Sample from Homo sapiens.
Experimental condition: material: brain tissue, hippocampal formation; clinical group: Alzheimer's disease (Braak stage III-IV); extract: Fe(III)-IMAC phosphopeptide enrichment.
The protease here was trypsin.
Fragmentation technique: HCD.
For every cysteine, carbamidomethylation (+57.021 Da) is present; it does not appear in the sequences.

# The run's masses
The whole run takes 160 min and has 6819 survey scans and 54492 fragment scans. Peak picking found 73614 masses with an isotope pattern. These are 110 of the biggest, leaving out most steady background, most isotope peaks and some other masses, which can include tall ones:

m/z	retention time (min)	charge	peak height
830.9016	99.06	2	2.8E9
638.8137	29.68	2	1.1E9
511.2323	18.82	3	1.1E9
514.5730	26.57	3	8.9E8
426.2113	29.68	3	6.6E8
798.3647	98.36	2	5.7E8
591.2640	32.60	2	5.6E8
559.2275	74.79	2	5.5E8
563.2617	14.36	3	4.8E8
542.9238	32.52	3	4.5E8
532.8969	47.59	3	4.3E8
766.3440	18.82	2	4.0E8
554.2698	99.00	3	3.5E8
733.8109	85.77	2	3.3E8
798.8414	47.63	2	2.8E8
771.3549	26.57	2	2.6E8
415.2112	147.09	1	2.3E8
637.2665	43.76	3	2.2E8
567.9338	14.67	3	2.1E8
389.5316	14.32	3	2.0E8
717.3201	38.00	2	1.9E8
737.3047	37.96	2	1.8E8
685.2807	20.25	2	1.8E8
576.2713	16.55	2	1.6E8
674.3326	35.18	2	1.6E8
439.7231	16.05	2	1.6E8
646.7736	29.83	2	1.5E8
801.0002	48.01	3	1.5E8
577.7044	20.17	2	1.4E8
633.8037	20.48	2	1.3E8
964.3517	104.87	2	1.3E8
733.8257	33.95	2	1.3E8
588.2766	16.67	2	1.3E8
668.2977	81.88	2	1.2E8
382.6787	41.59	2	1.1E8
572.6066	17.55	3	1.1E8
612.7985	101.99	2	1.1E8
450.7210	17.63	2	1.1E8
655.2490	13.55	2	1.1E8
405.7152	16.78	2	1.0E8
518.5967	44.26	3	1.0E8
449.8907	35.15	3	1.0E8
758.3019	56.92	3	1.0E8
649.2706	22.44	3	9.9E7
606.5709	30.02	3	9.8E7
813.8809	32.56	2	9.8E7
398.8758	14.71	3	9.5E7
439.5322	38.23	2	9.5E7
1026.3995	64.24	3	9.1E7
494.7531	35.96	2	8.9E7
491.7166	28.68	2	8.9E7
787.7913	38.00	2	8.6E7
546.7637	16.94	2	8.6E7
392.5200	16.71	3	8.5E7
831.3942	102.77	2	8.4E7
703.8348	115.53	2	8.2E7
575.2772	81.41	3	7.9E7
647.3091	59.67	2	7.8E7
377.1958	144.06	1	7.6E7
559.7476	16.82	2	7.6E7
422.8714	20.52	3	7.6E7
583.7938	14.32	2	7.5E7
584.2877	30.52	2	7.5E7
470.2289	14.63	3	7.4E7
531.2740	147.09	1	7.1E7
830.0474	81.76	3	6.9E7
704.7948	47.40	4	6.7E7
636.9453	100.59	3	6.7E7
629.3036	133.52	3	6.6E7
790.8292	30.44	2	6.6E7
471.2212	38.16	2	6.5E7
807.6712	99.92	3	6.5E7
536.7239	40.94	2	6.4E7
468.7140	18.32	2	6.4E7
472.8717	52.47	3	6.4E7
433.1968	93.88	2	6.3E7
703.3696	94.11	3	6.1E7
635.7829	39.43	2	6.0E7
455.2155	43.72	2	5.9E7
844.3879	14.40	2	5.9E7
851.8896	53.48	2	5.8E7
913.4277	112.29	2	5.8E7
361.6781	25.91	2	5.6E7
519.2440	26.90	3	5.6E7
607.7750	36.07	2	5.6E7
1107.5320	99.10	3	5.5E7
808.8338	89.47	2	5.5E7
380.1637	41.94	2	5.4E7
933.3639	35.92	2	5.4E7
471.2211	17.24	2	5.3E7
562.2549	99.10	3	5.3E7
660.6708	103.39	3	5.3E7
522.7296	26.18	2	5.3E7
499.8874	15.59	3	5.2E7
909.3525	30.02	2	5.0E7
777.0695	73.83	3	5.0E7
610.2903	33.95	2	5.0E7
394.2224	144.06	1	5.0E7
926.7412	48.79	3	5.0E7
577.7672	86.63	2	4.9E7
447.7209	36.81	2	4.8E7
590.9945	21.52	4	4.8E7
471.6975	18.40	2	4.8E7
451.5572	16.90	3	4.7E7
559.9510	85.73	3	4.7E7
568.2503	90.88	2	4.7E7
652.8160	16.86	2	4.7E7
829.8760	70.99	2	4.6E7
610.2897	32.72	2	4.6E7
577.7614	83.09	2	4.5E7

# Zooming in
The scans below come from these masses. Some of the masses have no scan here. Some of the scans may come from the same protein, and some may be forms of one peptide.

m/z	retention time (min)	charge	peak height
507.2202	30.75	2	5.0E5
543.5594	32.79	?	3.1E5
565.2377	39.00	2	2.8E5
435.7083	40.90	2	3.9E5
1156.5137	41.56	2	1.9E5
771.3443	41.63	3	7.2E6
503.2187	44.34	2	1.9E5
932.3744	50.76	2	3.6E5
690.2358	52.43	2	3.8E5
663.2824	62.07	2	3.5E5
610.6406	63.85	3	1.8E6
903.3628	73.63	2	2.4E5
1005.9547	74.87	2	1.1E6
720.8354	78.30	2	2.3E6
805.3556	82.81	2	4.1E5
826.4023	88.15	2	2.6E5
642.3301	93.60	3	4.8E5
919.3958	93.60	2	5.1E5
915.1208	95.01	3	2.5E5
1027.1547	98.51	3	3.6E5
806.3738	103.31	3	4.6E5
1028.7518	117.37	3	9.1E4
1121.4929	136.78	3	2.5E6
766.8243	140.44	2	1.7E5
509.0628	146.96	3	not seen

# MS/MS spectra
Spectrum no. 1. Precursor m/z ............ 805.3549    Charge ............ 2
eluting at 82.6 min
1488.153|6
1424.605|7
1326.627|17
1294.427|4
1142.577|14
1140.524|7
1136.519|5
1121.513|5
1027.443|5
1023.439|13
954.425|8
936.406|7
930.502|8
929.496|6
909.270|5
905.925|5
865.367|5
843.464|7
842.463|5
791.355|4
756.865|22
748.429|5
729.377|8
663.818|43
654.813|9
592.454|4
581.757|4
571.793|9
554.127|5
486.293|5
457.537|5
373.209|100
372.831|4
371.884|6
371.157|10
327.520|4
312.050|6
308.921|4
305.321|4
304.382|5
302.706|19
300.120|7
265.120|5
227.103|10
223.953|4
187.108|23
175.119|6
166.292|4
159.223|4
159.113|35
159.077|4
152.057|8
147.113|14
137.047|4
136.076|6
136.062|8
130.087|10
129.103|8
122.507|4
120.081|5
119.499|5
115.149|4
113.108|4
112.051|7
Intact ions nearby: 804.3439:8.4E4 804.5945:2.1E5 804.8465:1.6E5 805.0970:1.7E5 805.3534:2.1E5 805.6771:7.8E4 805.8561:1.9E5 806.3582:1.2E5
Peak annotations: 129.10 (y1-H2O) | 130.09 (y1-NH3) | 147.11 (y1) | 159.11 (a2) | 187.11 (b2) | 300.12 (internal PDS) | 371.16 (b4-H3PO4) | 373.21 (y3) | 486.29 (y4) | 729.38 (y6) | 842.46 (y7) | 929.50 (y8)
Best candidate: SVDS[Phospho]PDSLENIPEK
Assignment confidence: 0.98

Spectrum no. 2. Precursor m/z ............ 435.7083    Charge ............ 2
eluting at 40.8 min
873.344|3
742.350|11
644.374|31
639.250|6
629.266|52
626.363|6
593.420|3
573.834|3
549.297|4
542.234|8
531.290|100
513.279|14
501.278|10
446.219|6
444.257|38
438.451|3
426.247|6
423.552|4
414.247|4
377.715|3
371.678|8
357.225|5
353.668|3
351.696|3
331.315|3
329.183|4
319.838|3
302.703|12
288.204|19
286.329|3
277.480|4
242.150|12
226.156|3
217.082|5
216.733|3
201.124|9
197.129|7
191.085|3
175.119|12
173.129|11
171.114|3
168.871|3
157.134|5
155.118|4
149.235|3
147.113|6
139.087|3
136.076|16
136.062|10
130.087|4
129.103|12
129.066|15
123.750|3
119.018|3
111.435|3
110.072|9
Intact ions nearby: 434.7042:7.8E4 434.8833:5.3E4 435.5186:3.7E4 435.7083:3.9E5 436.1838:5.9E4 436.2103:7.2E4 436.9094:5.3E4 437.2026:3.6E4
Peak annotations: 129.07 (b2) | 173.13 (internal LS-CO) | 175.12 (y1) | 201.12 (internal LS) | 242.15 (b3) | 288.20 (y2) | 329.18 (b4) | 357.23 (y3-H3PO4) | 371.68 (y6 2+) | 444.26 (y4-H3PO4) | 531.29 (y5-H3PO4) | 542.23 (y4) | 629.27 (y5) | 644.37 (y6-H3PO4) | 742.35 (y6)
Best candidate: GALSSS[Phospho]LR
Assignment confidence: 0.95

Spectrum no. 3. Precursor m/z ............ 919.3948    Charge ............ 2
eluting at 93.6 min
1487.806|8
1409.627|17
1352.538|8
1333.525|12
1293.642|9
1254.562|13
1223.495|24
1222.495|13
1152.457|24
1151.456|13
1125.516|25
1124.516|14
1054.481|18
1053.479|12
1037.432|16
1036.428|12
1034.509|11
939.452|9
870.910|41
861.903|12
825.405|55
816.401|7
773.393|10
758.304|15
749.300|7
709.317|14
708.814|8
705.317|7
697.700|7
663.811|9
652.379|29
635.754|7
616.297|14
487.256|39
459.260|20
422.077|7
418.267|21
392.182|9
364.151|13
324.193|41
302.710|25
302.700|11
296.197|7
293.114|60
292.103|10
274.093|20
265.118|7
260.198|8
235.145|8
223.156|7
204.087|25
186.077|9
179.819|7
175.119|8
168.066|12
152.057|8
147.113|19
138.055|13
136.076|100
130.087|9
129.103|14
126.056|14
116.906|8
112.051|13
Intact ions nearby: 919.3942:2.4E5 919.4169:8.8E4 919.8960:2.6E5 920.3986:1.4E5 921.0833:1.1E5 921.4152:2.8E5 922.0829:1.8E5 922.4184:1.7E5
Peak annotations: 129.10 (y1-H2O) | 130.09 (y1-NH3) | 136.08 (imm(Y)) | 147.11 (y1) | 260.20 (y2) | 296.20 (a3) | 324.19 (b3) | 364.15 (internal YEA) | 392.18 (internal VYE) | 418.27 (y4) | 459.26 (a4) | 487.26 (b4) | 616.30 (b5) | 652.38 (y6) | 708.81 (y13-H3PO4 2+) | 1036.43 (y9) | 1053.48 (y10-H3PO4) | 1124.52 (y11-H3PO4) | 1151.46 (y10) | 1222.50 (y11) | 1333.53 (y12-H2O)
Best candidate: [Gln->pyro-Glu]-QLVYEADGCS[Phospho]PHGTLK
Assignment confidence: 0.99

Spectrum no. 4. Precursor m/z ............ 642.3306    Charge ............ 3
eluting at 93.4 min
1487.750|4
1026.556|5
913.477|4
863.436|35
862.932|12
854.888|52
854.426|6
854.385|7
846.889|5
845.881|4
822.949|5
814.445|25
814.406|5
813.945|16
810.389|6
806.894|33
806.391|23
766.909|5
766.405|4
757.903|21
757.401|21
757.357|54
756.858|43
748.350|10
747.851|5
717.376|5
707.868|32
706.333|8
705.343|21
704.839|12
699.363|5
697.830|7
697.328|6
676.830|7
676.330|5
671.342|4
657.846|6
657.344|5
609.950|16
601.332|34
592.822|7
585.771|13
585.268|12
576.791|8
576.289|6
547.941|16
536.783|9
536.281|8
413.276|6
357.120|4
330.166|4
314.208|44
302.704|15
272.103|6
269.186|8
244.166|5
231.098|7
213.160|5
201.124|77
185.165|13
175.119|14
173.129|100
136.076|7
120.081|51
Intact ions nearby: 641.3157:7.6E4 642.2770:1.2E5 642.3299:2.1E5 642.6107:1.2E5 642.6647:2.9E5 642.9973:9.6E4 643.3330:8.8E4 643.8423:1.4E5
Peak annotations: 173.13 (a2) | 175.12 (y1) | 185.17 (internal LV-CO) | 201.12 (b2) | 213.16 (internal LV) | 231.10 (internal TE) | 314.21 (b3) | 330.17 (internal VTE) | 413.28 (b4) | 536.28 (y10-H3PO4 2+) | 536.78 (y10-H3PO4 2+ 13C) | 585.27 (y10 2+) | 585.77 (y10 2+ 13C) | 592.82 (y11-H3PO4 2+) | 601.33 (y5) | 657.34 (y12-H3PO4 2+) | 657.85 (y12-H3PO4 2+ 13C) | 697.33 (y12-H2O 2+) | 697.83 (y12-H2O 2+ 13C) | 706.33 (y12 2+) | 707.87 (y13-H3PO4 2+) | 747.85 (y13-H2O 2+) | 748.35 (y13-NH3 2+) | 756.86 (y13 2+) | 757.36 (y13 2+ 13C) | 757.40 (y14-H3PO4 2+) | 757.90 (y14-H3PO4 2+ 13C) | 806.39 (y14 2+) | 806.89 (y14 2+ 13C) | 813.95 (y15-H3PO4 2+) | 814.45 (y15-H3PO4 2+ 13C) | 854.43 (y15-NH3 2+) | 862.93 (y15 2+)
Best candidate: SLLVTELGSSRT[Phospho]PETVR
Assignment confidence: 0.55
Runners-up: SLLVTELGSS[Phospho]RTPETVR (confidence 0.20); SLLVTELGS[Phospho]SRTPETVR (confidence 0.20)

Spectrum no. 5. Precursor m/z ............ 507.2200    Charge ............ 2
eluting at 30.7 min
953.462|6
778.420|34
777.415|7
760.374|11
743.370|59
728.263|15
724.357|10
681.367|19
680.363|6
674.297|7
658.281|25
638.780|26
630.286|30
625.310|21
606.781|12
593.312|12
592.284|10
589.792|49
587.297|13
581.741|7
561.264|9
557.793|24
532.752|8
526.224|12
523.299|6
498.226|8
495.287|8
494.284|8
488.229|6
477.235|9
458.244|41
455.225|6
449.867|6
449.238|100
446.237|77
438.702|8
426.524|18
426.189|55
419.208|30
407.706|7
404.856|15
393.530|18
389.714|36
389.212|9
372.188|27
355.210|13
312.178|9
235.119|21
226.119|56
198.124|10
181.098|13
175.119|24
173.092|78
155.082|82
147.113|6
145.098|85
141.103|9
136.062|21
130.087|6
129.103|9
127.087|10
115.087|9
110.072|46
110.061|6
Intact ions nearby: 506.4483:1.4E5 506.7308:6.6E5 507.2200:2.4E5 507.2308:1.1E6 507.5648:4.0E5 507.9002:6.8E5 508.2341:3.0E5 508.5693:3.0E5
Peak annotations: 145.10 (a2) | 155.08 (b2-H2O) | 173.09 (b2) | 175.12 (y1) | 372.19 (y7-H3PO4 2+) | 407.71 (y8-H3PO4 2+) | 446.24 (y4) | 561.26 (y5) | 630.29 (y6-H3PO4) | 728.26 (y6) | 743.37 (y7-H3PO4)
Best candidate: TALS[Phospho]DPSSR
Assignment confidence: 0.99

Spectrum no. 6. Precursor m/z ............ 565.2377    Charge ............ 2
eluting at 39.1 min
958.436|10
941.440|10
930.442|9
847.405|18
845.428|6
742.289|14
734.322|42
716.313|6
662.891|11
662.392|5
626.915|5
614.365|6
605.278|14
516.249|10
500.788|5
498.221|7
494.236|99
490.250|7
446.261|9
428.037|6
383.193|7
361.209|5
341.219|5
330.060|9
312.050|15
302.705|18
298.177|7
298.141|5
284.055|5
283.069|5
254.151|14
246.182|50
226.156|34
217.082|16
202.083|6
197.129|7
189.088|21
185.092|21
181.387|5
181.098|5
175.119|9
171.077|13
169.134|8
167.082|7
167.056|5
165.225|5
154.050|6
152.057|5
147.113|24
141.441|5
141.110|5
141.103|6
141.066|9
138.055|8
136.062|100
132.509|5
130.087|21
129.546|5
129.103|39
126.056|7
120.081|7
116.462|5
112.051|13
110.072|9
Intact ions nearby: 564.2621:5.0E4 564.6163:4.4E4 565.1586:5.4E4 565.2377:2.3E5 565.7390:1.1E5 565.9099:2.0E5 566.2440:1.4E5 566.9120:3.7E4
Peak annotations: 129.10 (y1-H2O) | 130.09 (y1-NH3) | 147.11 (y1) | 185.09 (b2-H3PO4) | 246.18 (y2) | 283.07 (b2) | 298.18 (b3-H3PO4) | 361.21 (y3) | 490.25 (y4) | 516.25 (prec-H3PO4 2+) | 605.28 (y5) | 716.31 (y6-H2O) | 734.32 (y6) | 847.41 (y7) | 930.44 (y8-H3PO4)
Best candidate: TT[Phospho]IEDEDVK
Assignment confidence: 0.55
Runners-up: T[Phospho]TIEDEDVK (confidence 0.40)

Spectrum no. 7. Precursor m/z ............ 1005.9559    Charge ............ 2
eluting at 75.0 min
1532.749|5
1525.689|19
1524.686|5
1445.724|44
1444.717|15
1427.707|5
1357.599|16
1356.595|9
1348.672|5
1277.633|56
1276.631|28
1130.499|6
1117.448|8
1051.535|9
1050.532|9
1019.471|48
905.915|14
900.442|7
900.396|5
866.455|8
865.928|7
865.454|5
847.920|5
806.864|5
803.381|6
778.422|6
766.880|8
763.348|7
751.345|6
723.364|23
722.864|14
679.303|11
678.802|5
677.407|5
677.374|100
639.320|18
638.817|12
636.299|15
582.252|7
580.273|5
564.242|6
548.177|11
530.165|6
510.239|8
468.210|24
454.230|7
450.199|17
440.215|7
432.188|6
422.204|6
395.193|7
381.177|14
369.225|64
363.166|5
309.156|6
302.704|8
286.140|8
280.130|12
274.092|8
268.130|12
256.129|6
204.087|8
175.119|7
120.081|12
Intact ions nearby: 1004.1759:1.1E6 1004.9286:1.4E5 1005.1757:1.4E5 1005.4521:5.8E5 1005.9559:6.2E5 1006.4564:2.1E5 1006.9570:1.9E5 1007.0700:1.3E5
Peak annotations: none made
Best candidate: no confident match

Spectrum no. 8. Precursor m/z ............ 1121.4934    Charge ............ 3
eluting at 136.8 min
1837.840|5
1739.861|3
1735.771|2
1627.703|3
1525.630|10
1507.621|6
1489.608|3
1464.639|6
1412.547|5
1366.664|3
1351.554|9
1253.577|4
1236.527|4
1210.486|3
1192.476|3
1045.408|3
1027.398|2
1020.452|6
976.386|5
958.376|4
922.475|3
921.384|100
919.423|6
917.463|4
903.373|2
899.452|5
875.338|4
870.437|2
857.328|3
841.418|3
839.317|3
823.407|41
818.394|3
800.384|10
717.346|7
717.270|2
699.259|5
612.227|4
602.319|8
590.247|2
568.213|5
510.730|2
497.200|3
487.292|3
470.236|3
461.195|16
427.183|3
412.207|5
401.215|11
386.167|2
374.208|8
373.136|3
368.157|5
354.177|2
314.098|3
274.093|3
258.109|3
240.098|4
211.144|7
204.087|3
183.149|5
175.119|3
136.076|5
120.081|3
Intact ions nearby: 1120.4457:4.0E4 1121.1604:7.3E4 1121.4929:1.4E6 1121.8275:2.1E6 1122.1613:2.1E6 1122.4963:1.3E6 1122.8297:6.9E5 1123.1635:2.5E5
Peak annotations: 120.08 (imm(F)) | 136.08 (imm(Y)) | 175.12 (y1) | 183.15 (internal LP-CO) | 211.14 (internal LP) | 240.10 (b2-H2O) | 258.11 (b2) | 354.18 (internal PQQ) | 368.16 (b3-H2O) | 373.14 (internal QED) | 374.21 (internal PLY) | 386.17 (b3) | 401.22 (y3) | 412.21 (y7-H3PO4 2+) | 461.20 (y7 2+) | 470.24 (y4-H3PO4) | 487.29 (internal LPLY) | 497.20 (b4-H2O) | 510.73 (y8 2+) | 568.21 (y4) | 602.32 (internal PLYLD) | 612.23 (b5-H2O) | 699.26 (b6-H2O) | 717.27 (b6) | 717.35 (internal PLYLDD) | 823.41 (y7-H3PO4) | 857.33 (b8-H2O) | 870.44 (y15-H3PO4 2+) | 875.34 (b8) | 903.37 (y7-H2O) | 919.42 (y15 2+) | 921.38 (y7) | 922.48 (y8-H3PO4) | 958.38 (b9-H2O) | 976.39 (b9) | 1020.45 (y8) | 1045.41 (b10-H2O) | 1192.48 (b11-H2O) | 1210.49 (b11) | 1236.53 (y10) | 1253.58 (y11-H3PO4) | 1351.55 (y11) | 1366.66 (y12-H3PO4) | 1412.55 (b13) | 1464.64 (y12) | 1507.62 (b14-H2O) | 1525.63 (b14) | 1627.70 (y13) | 1735.77 (b16) | 1739.86 (y15-H3PO4) | 1837.84 (y15)
Best candidate: EQQEDSSATSFSDLPLYLDDTVPQQS[Phospho]PER
Assignment confidence: 0.99

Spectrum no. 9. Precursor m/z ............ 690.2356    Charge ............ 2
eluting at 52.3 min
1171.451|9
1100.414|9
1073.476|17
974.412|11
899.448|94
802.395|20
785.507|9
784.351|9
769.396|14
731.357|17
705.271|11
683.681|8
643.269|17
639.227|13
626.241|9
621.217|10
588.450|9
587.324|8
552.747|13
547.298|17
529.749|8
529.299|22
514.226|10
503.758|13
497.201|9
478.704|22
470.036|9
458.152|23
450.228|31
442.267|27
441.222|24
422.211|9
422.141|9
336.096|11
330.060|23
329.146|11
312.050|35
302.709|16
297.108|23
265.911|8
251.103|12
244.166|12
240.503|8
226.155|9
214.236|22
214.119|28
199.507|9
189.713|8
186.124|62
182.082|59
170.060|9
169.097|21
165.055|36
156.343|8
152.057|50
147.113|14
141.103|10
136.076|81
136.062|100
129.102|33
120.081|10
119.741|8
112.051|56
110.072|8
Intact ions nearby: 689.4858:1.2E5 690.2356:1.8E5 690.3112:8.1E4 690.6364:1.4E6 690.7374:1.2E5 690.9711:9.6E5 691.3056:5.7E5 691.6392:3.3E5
Peak annotations: 136.08 (imm(Y)) | 182.08 (y1) | 186.12 (a2) | 214.12 (b2) | 297.11 (y2) | 329.15 (b3) | 497.20 (b5-NH3) | 514.23 (b5) | 626.24 (b6-NH3) | 639.23 (y6-H3PO4) | 643.27 (b6) | 1100.41 (b11-H3PO4)
Best candidate: NVDNAEGS[Phospho]DTDY
Assignment confidence: 0.75
Runners-up: NVDNAEGSDT[Phospho]DY (confidence 0.20)

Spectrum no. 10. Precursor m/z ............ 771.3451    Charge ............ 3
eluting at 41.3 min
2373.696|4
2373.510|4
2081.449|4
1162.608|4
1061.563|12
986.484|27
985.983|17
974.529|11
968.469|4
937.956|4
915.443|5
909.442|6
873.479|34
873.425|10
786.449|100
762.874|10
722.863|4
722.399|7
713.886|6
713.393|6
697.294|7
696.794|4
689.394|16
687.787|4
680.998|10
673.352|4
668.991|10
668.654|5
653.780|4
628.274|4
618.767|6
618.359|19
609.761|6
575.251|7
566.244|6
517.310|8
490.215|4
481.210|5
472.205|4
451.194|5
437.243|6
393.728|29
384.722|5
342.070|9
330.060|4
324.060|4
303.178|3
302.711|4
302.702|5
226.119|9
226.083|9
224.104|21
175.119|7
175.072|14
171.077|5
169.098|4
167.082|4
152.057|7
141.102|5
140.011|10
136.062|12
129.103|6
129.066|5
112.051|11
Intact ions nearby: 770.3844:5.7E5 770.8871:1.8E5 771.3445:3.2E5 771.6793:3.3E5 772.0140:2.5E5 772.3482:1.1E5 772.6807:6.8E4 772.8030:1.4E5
Peak annotations: 129.07 (internal GA) | 141.10 (internal PA-CO) | 169.10 (internal PA) | 175.07 (b2) | 175.12 (y1) | 226.12 (internal PGA) | 303.18 (y2) | 324.06 (b3-H2O) | 342.07 (b3) | 384.72 (y7-H2O 2+) | 393.73 (y7 2+) | 437.24 (y8 2+) | 517.31 (y4) | 618.36 (y5) | 689.39 (y6) | 786.45 (y7) | 873.43 (y18 2+) | 873.48 (y8) | 974.53 (y9) | 985.98 (y21 2+) | 986.48 (y21 2+ 13C) | 1061.56 (y10) | 1162.61 (y11)
Best candidate: SSS[Phospho]PGAGGGHSTSTSTSPATTLQR
Assignment confidence: 0.95

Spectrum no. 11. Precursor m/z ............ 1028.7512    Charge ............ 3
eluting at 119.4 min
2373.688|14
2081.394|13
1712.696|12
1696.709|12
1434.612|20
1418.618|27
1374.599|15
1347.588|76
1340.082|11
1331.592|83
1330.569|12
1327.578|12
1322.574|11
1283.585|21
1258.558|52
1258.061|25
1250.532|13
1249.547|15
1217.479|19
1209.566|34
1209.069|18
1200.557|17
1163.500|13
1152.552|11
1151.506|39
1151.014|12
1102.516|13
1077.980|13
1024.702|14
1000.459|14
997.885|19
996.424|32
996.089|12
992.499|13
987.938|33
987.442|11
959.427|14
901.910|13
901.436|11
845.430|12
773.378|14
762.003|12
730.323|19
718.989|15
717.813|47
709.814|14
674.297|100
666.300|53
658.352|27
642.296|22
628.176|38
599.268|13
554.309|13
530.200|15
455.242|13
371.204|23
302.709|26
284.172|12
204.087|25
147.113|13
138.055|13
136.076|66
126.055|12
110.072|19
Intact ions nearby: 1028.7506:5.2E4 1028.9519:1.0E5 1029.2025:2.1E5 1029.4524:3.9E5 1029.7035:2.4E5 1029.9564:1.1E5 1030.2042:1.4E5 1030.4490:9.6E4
Peak annotations: none made
Best candidate: unidentified

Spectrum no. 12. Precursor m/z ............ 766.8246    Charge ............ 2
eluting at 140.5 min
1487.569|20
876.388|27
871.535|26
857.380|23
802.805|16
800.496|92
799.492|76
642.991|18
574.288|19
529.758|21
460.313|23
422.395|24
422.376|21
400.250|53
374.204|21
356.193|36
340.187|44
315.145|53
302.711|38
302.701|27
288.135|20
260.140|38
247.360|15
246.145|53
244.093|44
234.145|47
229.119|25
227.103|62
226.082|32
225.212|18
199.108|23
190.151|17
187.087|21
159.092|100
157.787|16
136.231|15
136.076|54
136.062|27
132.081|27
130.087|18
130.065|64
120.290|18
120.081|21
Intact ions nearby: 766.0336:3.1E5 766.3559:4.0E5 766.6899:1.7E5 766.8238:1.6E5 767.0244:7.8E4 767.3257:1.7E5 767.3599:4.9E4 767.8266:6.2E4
Peak annotations: 120.08 (imm(F)) | 159.09 (imm(W)) | 226.08 (b2-H2O) | 229.12 (y2-NH3) | 244.09 (b2) | 246.15 (y2) | 356.19 (y3-H2O) | 374.20 (y3)
Best candidate: ENFSGGTS[Phospho]LWQNI
Assignment confidence: 0.55
Runners-up: ENFS[Phospho]GGTSLWQNI (confidence 0.20); ENFSGGT[Phospho]SLWQNI (confidence 0.10)

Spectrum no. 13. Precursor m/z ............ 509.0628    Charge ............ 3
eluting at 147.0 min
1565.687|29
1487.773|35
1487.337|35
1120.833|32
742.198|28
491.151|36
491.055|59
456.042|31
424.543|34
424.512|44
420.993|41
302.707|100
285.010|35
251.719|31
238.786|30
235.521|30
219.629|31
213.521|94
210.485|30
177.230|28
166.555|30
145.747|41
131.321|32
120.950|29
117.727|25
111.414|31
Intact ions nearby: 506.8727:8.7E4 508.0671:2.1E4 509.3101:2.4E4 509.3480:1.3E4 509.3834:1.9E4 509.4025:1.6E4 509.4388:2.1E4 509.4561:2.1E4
Peak annotations: none made
Best candidate: no confident match

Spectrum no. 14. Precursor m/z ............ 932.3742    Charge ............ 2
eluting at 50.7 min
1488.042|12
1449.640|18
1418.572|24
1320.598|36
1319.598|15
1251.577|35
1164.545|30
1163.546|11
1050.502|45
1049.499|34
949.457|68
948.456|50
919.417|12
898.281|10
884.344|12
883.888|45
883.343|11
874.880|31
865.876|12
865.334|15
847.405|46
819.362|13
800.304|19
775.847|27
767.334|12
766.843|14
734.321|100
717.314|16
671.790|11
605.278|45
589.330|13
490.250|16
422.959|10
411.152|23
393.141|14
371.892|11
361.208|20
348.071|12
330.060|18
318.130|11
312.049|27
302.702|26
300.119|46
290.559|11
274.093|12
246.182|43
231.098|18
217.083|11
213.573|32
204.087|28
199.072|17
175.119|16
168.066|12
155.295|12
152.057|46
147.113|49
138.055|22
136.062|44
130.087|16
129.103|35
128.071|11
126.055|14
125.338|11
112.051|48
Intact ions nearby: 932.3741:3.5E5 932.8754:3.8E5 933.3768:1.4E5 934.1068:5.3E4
Peak annotations: 129.10 (y1-H2O) | 130.09 (y1-NH3) | 147.11 (y1) | 199.07 (b2-H2O) | 217.08 (b2) | 246.18 (y2) | 300.12 (b3-H2O) | 318.13 (b3) | 361.21 (y3) | 490.25 (y4) | 605.28 (y5) | 734.32 (y6) | 847.41 (y7) | 898.28 (b8-H2O) | 948.46 (y8) | 1049.50 (y9) | 1050.50 (y9 13C) | 1163.55 (y10) | 1319.60 (y12-H3PO4)
Best candidate: ESTES[Phospho]SNTTIEDEDVK
Assignment confidence: 0.75
Runners-up: ESTESS[Phospho]NTTIEDEDVK (confidence 0.25)

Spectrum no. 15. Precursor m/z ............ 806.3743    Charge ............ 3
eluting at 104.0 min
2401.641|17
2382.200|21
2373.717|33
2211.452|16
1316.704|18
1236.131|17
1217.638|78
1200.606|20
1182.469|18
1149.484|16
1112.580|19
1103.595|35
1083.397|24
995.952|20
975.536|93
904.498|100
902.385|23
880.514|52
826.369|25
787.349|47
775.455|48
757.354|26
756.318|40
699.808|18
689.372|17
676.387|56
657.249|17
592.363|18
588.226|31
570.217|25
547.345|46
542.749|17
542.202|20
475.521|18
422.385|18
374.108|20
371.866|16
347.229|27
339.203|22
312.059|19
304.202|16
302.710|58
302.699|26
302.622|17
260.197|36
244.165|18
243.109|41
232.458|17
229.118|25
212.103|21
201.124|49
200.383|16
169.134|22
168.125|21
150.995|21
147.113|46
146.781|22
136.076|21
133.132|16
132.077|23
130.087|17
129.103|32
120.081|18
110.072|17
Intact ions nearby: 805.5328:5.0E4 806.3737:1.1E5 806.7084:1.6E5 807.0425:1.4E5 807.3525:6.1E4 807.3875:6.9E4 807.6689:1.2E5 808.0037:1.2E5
Peak annotations: 129.10 (y1-H2O) | 130.09 (y1-NH3) | 147.11 (y1) | 312.06 (b3) | 347.23 (y3) | 547.35 (y5) | 588.23 (b7-H3PO4) | 676.39 (y6) | 775.46 (y7) | 902.39 (b10-H3PO4) | 904.50 (y8) | 975.54 (y9) | 1083.40 (b11-H2O) | 1103.60 (y10) | 1182.47 (b12-H2O) | 1200.61 (y11-NH3) | 1217.64 (y11) | 1316.70 (y12)
Best candidate: SS[Phospho]GASSESVQTVNQAEVESLTVK
Assignment confidence: 0.30
Runners-up: S[Phospho]SGASSESVQTVNQAEVESLTVK (confidence 0.25); SSGAS[Phospho]SESVQTVNQAEVESLTVK (confidence 0.25); SSGASS[Phospho]ESVQTVNQAEVESLTVK (confidence 0.15)

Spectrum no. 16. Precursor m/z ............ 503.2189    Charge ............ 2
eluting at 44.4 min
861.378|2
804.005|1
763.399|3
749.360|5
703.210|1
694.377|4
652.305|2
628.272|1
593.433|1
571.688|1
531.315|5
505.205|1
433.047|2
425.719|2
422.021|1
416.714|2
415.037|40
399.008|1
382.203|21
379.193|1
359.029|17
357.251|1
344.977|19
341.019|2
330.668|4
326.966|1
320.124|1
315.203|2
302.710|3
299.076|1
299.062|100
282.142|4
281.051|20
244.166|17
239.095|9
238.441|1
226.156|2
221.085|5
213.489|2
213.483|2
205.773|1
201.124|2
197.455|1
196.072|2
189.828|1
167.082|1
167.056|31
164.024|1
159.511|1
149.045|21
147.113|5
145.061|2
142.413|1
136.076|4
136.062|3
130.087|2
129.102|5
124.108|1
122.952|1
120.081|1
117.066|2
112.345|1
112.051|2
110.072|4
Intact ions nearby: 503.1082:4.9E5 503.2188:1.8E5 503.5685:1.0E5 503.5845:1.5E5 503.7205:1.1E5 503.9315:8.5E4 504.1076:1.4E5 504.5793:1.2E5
Peak annotations: 117.07 (a2) | 129.10 (y1-H2O) | 130.09 (y1-NH3) | 136.08 (imm(Y)) | 145.06 (b2) | 147.11 (y1) | 226.16 (y2-H2O) | 244.17 (y2) | 357.25 (y3) | 382.20 (y7-H3PO4 2+) | 425.72 (y8-H3PO4 2+) | 531.32 (y5) | 694.38 (y6) | 763.40 (y7-H3PO4) | 861.38 (y7)
Best candidate: GSS[Phospho]YSSIPK
Assignment confidence: 0.99

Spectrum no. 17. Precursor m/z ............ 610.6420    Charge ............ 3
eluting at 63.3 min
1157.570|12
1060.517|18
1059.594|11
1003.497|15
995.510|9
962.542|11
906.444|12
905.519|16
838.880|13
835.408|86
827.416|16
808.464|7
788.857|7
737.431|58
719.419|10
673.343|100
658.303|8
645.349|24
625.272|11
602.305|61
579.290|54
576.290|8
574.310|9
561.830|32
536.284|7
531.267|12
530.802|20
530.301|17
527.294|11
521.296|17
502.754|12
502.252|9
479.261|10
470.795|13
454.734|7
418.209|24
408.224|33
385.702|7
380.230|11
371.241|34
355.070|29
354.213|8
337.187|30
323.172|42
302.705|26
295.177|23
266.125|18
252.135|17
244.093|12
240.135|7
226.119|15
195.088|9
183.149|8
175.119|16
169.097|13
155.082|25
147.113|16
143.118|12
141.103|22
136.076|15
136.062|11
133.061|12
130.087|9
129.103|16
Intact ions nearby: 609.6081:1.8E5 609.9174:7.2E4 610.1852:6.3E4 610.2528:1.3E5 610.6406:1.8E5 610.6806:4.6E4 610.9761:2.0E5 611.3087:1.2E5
Peak annotations: 141.10 (internal AP-CO) | 155.08 (internal PG) | 169.10 (internal AP) | 175.12 (y1) | 195.09 (b2) | 226.12 (internal APG) | 240.14 (internal PAA) | 252.14 (internal PGP) | 266.13 (b3) | 323.17 (internal APGP) | 337.19 (internal APPA) | 354.21 (y3-NH3) | 371.24 (y3) | 385.70 (b9 2+) | 408.22 (internal PPAAA) | 418.21 (y7 2+) | 502.25 (y9 2+) | 527.29 (y5-H3PO4) | 530.30 (y11-H3PO4 2+) | 530.80 (y11-H3PO4 2+ 13C) | 531.27 (b6) | 574.31 (a7) | 579.29 (y11 2+) | 602.31 (b7) | 625.27 (y5) | 645.35 (a8) | 673.34 (b8) | 737.43 (y7-H3PO4) | 808.46 (y8-H3PO4) | 827.42 (b10) | 835.41 (y7) | 905.52 (y9-H3PO4) | 906.44 (y8) | 962.54 (y10-H3PO4) | 995.51 (b12) | 1003.50 (y9) | 1059.59 (y11-H3PO4) | 1060.52 (y10) | 1157.57 (y11)
Best candidate: GHAPPAAAPGPAPLSS[Phospho]PVR
Assignment confidence: 0.70
Runners-up: GHAPPAAAPGPAPLS[Phospho]SPVR (confidence 0.30)

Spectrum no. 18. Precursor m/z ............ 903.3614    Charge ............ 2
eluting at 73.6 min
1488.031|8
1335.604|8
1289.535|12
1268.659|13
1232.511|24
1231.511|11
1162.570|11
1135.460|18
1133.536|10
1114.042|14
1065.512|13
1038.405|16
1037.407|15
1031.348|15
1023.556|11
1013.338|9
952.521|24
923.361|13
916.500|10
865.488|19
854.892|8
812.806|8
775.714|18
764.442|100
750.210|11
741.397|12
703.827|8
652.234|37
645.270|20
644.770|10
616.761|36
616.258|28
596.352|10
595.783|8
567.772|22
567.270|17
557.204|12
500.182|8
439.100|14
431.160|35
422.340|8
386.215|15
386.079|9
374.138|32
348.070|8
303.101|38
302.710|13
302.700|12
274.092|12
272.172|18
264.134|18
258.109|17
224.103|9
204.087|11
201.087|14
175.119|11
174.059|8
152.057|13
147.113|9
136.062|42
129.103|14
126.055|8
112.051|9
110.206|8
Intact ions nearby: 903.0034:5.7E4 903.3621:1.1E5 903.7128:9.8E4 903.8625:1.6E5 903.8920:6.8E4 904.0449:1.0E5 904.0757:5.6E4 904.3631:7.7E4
Peak annotations: 174.06 (b1) | 175.12 (y1) | 258.11 (internal EAG) | 303.10 (b2) | 374.14 (b3) | 386.22 (y3) | 431.16 (b4) | 500.18 (b5-H2O) | 557.20 (b6-H2O) | 567.27 (y12-H3PO4 2+) | 567.77 (y12-H3PO4 2+ 13C) | 595.78 (y13-H3PO4 2+) | 616.26 (y12 2+) | 616.76 (y12 2+ 13C) | 644.77 (y13 2+) | 923.36 (y8) | 1037.41 (y10) | 1038.41 (y10 13C) | 1133.54 (y12-H3PO4) | 1231.51 (y12)
Best candidate: [Acetyl]-MEAGSGPPGGPGSES[Phospho]PNR
Assignment confidence: 0.85
Runners-up: [Acetyl]-MEAGSGPPGGPGS[Phospho]ESPNR (confidence 0.10)

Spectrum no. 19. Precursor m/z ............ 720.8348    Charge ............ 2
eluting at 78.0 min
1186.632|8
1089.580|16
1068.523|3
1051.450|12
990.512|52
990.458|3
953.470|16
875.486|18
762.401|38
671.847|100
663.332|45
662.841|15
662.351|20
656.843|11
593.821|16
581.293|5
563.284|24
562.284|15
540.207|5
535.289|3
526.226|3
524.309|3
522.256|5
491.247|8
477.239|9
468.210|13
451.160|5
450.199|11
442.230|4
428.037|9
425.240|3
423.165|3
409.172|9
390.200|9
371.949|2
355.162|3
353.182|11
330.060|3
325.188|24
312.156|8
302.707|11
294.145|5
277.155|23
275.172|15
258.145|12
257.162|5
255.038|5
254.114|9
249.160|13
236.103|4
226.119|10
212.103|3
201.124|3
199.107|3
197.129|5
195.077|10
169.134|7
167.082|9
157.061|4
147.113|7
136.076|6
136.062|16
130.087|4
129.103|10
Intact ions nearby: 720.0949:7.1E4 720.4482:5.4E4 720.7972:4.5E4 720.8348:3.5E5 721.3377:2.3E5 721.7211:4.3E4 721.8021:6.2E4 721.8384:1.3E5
Peak annotations: 129.10 (y1-H2O) | 130.09 (y1-NH3) | 147.11 (y1) | 157.06 (b2-H3PO4) | 169.13 (internal PV-CO) | 197.13 (internal PV) | 201.12 (internal VT) | 254.11 (b3-H3PO4) | 255.04 (b2) | 257.16 (y2-H2O) | 258.15 (y2-NH3) | 275.17 (y2) | 312.16 (internal PVD) | 353.18 (b4-H3PO4) | 390.20 (y3) | 423.17 (a4) | 425.24 (internal PVDL) | 451.16 (b4) | 468.21 (b5-H3PO4) | 491.25 (y4) | 524.31 (internal PVDLV) | 562.28 (y5) | 581.29 (b6-H3PO4) | 593.82 (y11 2+) | 663.33 (y6) | 671.85 (prec-H3PO4 2+) | 762.40 (y7) | 875.49 (y8) | 990.51 (y9) | 1068.52 (b11-H3PO4) | 1089.58 (y10) | 1186.63 (y11)
Best candidate: SS[Phospho]PVDLVTATDQK
Assignment confidence: 0.85
Runners-up: S[Phospho]SPVDLVTATDQK (confidence 0.15)

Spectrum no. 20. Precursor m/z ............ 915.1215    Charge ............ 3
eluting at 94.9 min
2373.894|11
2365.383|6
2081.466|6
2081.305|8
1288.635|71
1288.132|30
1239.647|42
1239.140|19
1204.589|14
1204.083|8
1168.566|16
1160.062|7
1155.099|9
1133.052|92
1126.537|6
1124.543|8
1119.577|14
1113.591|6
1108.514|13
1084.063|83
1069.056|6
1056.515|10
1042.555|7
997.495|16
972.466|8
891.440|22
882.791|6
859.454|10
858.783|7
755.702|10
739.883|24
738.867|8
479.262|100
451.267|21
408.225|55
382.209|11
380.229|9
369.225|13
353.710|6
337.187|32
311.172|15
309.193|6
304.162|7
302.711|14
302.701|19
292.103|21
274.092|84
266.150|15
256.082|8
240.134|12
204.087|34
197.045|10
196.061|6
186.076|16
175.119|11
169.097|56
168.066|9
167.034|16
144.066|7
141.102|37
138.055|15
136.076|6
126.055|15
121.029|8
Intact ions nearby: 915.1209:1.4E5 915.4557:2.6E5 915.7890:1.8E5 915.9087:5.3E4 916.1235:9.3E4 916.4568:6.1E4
Peak annotations: 141.10 (a2) | 169.10 (b2) | 175.12 (y1) | 240.13 (internal PAA) | 266.15 (b3) | 304.16 (y2) | 309.19 (a4) | 311.17 (internal PAAA) | 337.19 (b4) | 380.23 (a5) | 408.23 (b5) | 451.27 (a6) | 479.26 (b6) | 739.88 (y12 2+) | 891.44 (y25 3+) | 997.50 (y8) | 1084.06 (y20-H3PO4 2+) | 1119.58 (y21-H3PO4 2+) | 1124.54 (y20-NH3 2+) | 1126.54 (y9) | 1133.05 (y20 2+) | 1155.10 (y22-H3PO4 2+) | 1160.06 (y21-NH3 2+) | 1168.57 (y21 2+) | 1204.08 (y22 2+) | 1204.59 (y22 2+ 13C) | 1239.14 (y24-H3PO4 2+) | 1239.65 (y24-H3PO4 2+ 13C) | 1288.13 (y24 2+) | 1288.64 (y24 2+ 13C)
Best candidate: APPAAAPGPAPLSS[Phospho]PVREPPQLEEER
Assignment confidence: 0.70
Runners-up: APPAAAPGPAPLS[Phospho]SPVREPPQLEEER (confidence 0.15)

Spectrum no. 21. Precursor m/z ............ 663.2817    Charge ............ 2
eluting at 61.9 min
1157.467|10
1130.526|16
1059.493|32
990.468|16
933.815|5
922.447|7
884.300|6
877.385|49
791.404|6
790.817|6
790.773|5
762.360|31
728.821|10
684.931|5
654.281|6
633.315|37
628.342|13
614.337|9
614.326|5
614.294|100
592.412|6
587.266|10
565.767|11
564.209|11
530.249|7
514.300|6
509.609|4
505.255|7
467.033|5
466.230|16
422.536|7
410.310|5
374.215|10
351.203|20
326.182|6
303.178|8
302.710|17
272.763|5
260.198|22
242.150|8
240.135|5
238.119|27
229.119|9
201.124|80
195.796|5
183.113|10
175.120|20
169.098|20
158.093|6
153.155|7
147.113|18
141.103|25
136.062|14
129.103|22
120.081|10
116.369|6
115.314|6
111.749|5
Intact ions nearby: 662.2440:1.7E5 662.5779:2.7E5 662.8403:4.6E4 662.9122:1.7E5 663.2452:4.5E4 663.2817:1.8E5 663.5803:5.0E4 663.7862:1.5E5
Peak annotations: 141.10 (a2) | 158.09 (y1-NH3) | 169.10 (b2) | 175.12 (y1) | 201.12 (internal LD-CO) | 229.12 (internal LD) | 238.12 (b3-H3PO4) | 303.18 (y3) | 351.20 (b4-H3PO4) | 374.22 (y4) | 466.23 (b5-H3PO4) | 505.26 (y5) | 530.25 (y11-H3PO4 2+) | 564.21 (b5) | 565.77 (y12-H3PO4 2+) | 614.29 (prec-H3PO4 2+) | 633.32 (y7) | 654.28 (prec-H2O 2+) | 762.36 (y8) | 877.39 (y9) | 990.47 (y10) | 1059.49 (y11-H3PO4) | 1130.53 (y12-H3PO4) | 1157.47 (y11)
Best candidate: PAS[Phospho]LDEGAMAGAR
Assignment confidence: 0.99

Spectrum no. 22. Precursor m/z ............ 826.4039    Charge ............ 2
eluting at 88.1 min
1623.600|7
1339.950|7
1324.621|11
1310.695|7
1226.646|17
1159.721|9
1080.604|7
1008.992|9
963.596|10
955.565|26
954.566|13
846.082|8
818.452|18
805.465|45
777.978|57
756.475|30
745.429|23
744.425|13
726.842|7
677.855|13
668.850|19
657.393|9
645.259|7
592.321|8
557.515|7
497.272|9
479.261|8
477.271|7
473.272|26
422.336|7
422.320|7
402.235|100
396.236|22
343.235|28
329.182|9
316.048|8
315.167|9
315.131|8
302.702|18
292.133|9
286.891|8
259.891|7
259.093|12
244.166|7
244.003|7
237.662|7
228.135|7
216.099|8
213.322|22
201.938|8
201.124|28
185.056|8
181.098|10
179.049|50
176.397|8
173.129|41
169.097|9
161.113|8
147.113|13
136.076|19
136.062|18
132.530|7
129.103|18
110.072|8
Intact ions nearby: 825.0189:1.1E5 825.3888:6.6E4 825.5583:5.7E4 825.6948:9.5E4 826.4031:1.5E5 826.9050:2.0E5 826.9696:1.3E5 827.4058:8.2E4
Peak annotations: 129.10 (y1-H2O) | 147.11 (y1) | 173.13 (a2) | 201.12 (b2) | 329.18 (b3) | 402.24 (y4) | 473.27 (y5) | 657.39 (y7) | 744.43 (y8) | 954.57 (y10)
Best candidate: TVQS[Phospho]N[Deamidated]SPISALAPTGK
Assignment confidence: 0.55
Runners-up: TVQSNS[Phospho]PISALAPTGK isolated at M+1 (confidence 0.25); none of these (confidence 0.20)

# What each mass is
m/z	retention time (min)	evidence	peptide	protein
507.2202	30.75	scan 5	TALS[Phospho]DPSSR	HERC1
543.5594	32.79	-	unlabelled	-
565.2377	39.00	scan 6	TT[Phospho]IEDEDVK (site uncertain)	CAMK2D
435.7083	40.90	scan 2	GALSSS[Phospho]LR	IQSEC2
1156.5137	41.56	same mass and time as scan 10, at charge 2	SSS[Phospho]PGAGGGHSTSTSTSPATTLQR	IQSEC2
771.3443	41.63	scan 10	SSS[Phospho]PGAGGGHSTSTSTSPATTLQR	IQSEC2
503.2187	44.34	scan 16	GSS[Phospho]YSSIPK	FLNC
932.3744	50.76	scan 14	ESTES[Phospho]SNTTIEDEDVK (site uncertain)	CAMK2D
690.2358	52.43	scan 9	NVDNAEGS[Phospho]DTDY (site uncertain)	HERC1
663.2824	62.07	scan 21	PAS[Phospho]LDEGAMAGAR	IQSEC2
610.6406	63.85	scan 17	GHAPPAAAPGPAPLSS[Phospho]PVR (site uncertain)	TMEM163
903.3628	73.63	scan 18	[Acetyl]-MEAGSGPPGGPGSES[Phospho]PNR (site uncertain)	IQSEC2
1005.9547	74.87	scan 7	unlabelled	-
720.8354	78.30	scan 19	SS[Phospho]PVDLVTATDQK (site uncertain)	IMPA1
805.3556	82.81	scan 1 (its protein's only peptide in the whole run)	SVDS[Phospho]PDSLENIPEK	RHOB (rests on one peptide)
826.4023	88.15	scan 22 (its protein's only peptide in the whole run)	TVQS[Phospho]N[Deamidated]SPISALAPTGK (uncertain)	VAPB, if the peptide is right (rests on one peptide)
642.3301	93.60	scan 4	SLLVTELGSSRT[Phospho]PETVR (site uncertain)	IMPA1
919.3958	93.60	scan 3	[Gln->pyro-Glu]-QLVYEADGCS[Phospho]PHGTLK	IQSEC2
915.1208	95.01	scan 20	APPAAAPGPAPLSS[Phospho]PVREPPQLEEER (site uncertain)	TMEM163
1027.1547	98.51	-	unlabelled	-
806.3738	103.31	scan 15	SS[Phospho]GASSESVQTVNQAEVESLTVK (site uncertain)	OXR1
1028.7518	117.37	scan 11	unlabelled	-
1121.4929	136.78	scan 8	EQQEDSSATSFSDLPLYLDDTVPQQS[Phospho]PER	IQSEC2
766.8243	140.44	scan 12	ENFSGGTS[Phospho]LWQNI (site uncertain)	CAMK2D
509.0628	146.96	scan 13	unlabelled	-

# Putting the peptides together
- Scans 2, 3, 8, 10, 18 and 21: 6 peptides of IQ motif and SEC7 domain-containing protein 2 (IQSEC2, Q5JU85). These scans cover residues 1-18, 212-235, 410-422, 503-531, 618-633 and 1138-1145 of its 1488 residues.
- Scans 4 and 19: 2 peptides of Inositol monophosphatase 1 (IMPA1, P29218). These scans cover residues 37-49 and 157-173 of its 277 residues.
- Scans 5 and 9: 2 peptides of Probable E3 ubiquitin-protein ligase HERC1 (HERC1, Q15751). These scans cover residues 2735-2743 and 4850-4861 of its 4861 residues.
- Scans 6, 12 and 14: 3 peptides of Calcium/calmodulin-dependent protein kinase type II subunit delta (CAMK2D, Q13557). These scans cover residues 329-344 and 487-499 of its 499 residues.
- Scans 17 and 20: 2 peptides of Transmembrane protein 163 (TMEM163, Q8TC26). These scans cover residues 23-50 of its 289 residues.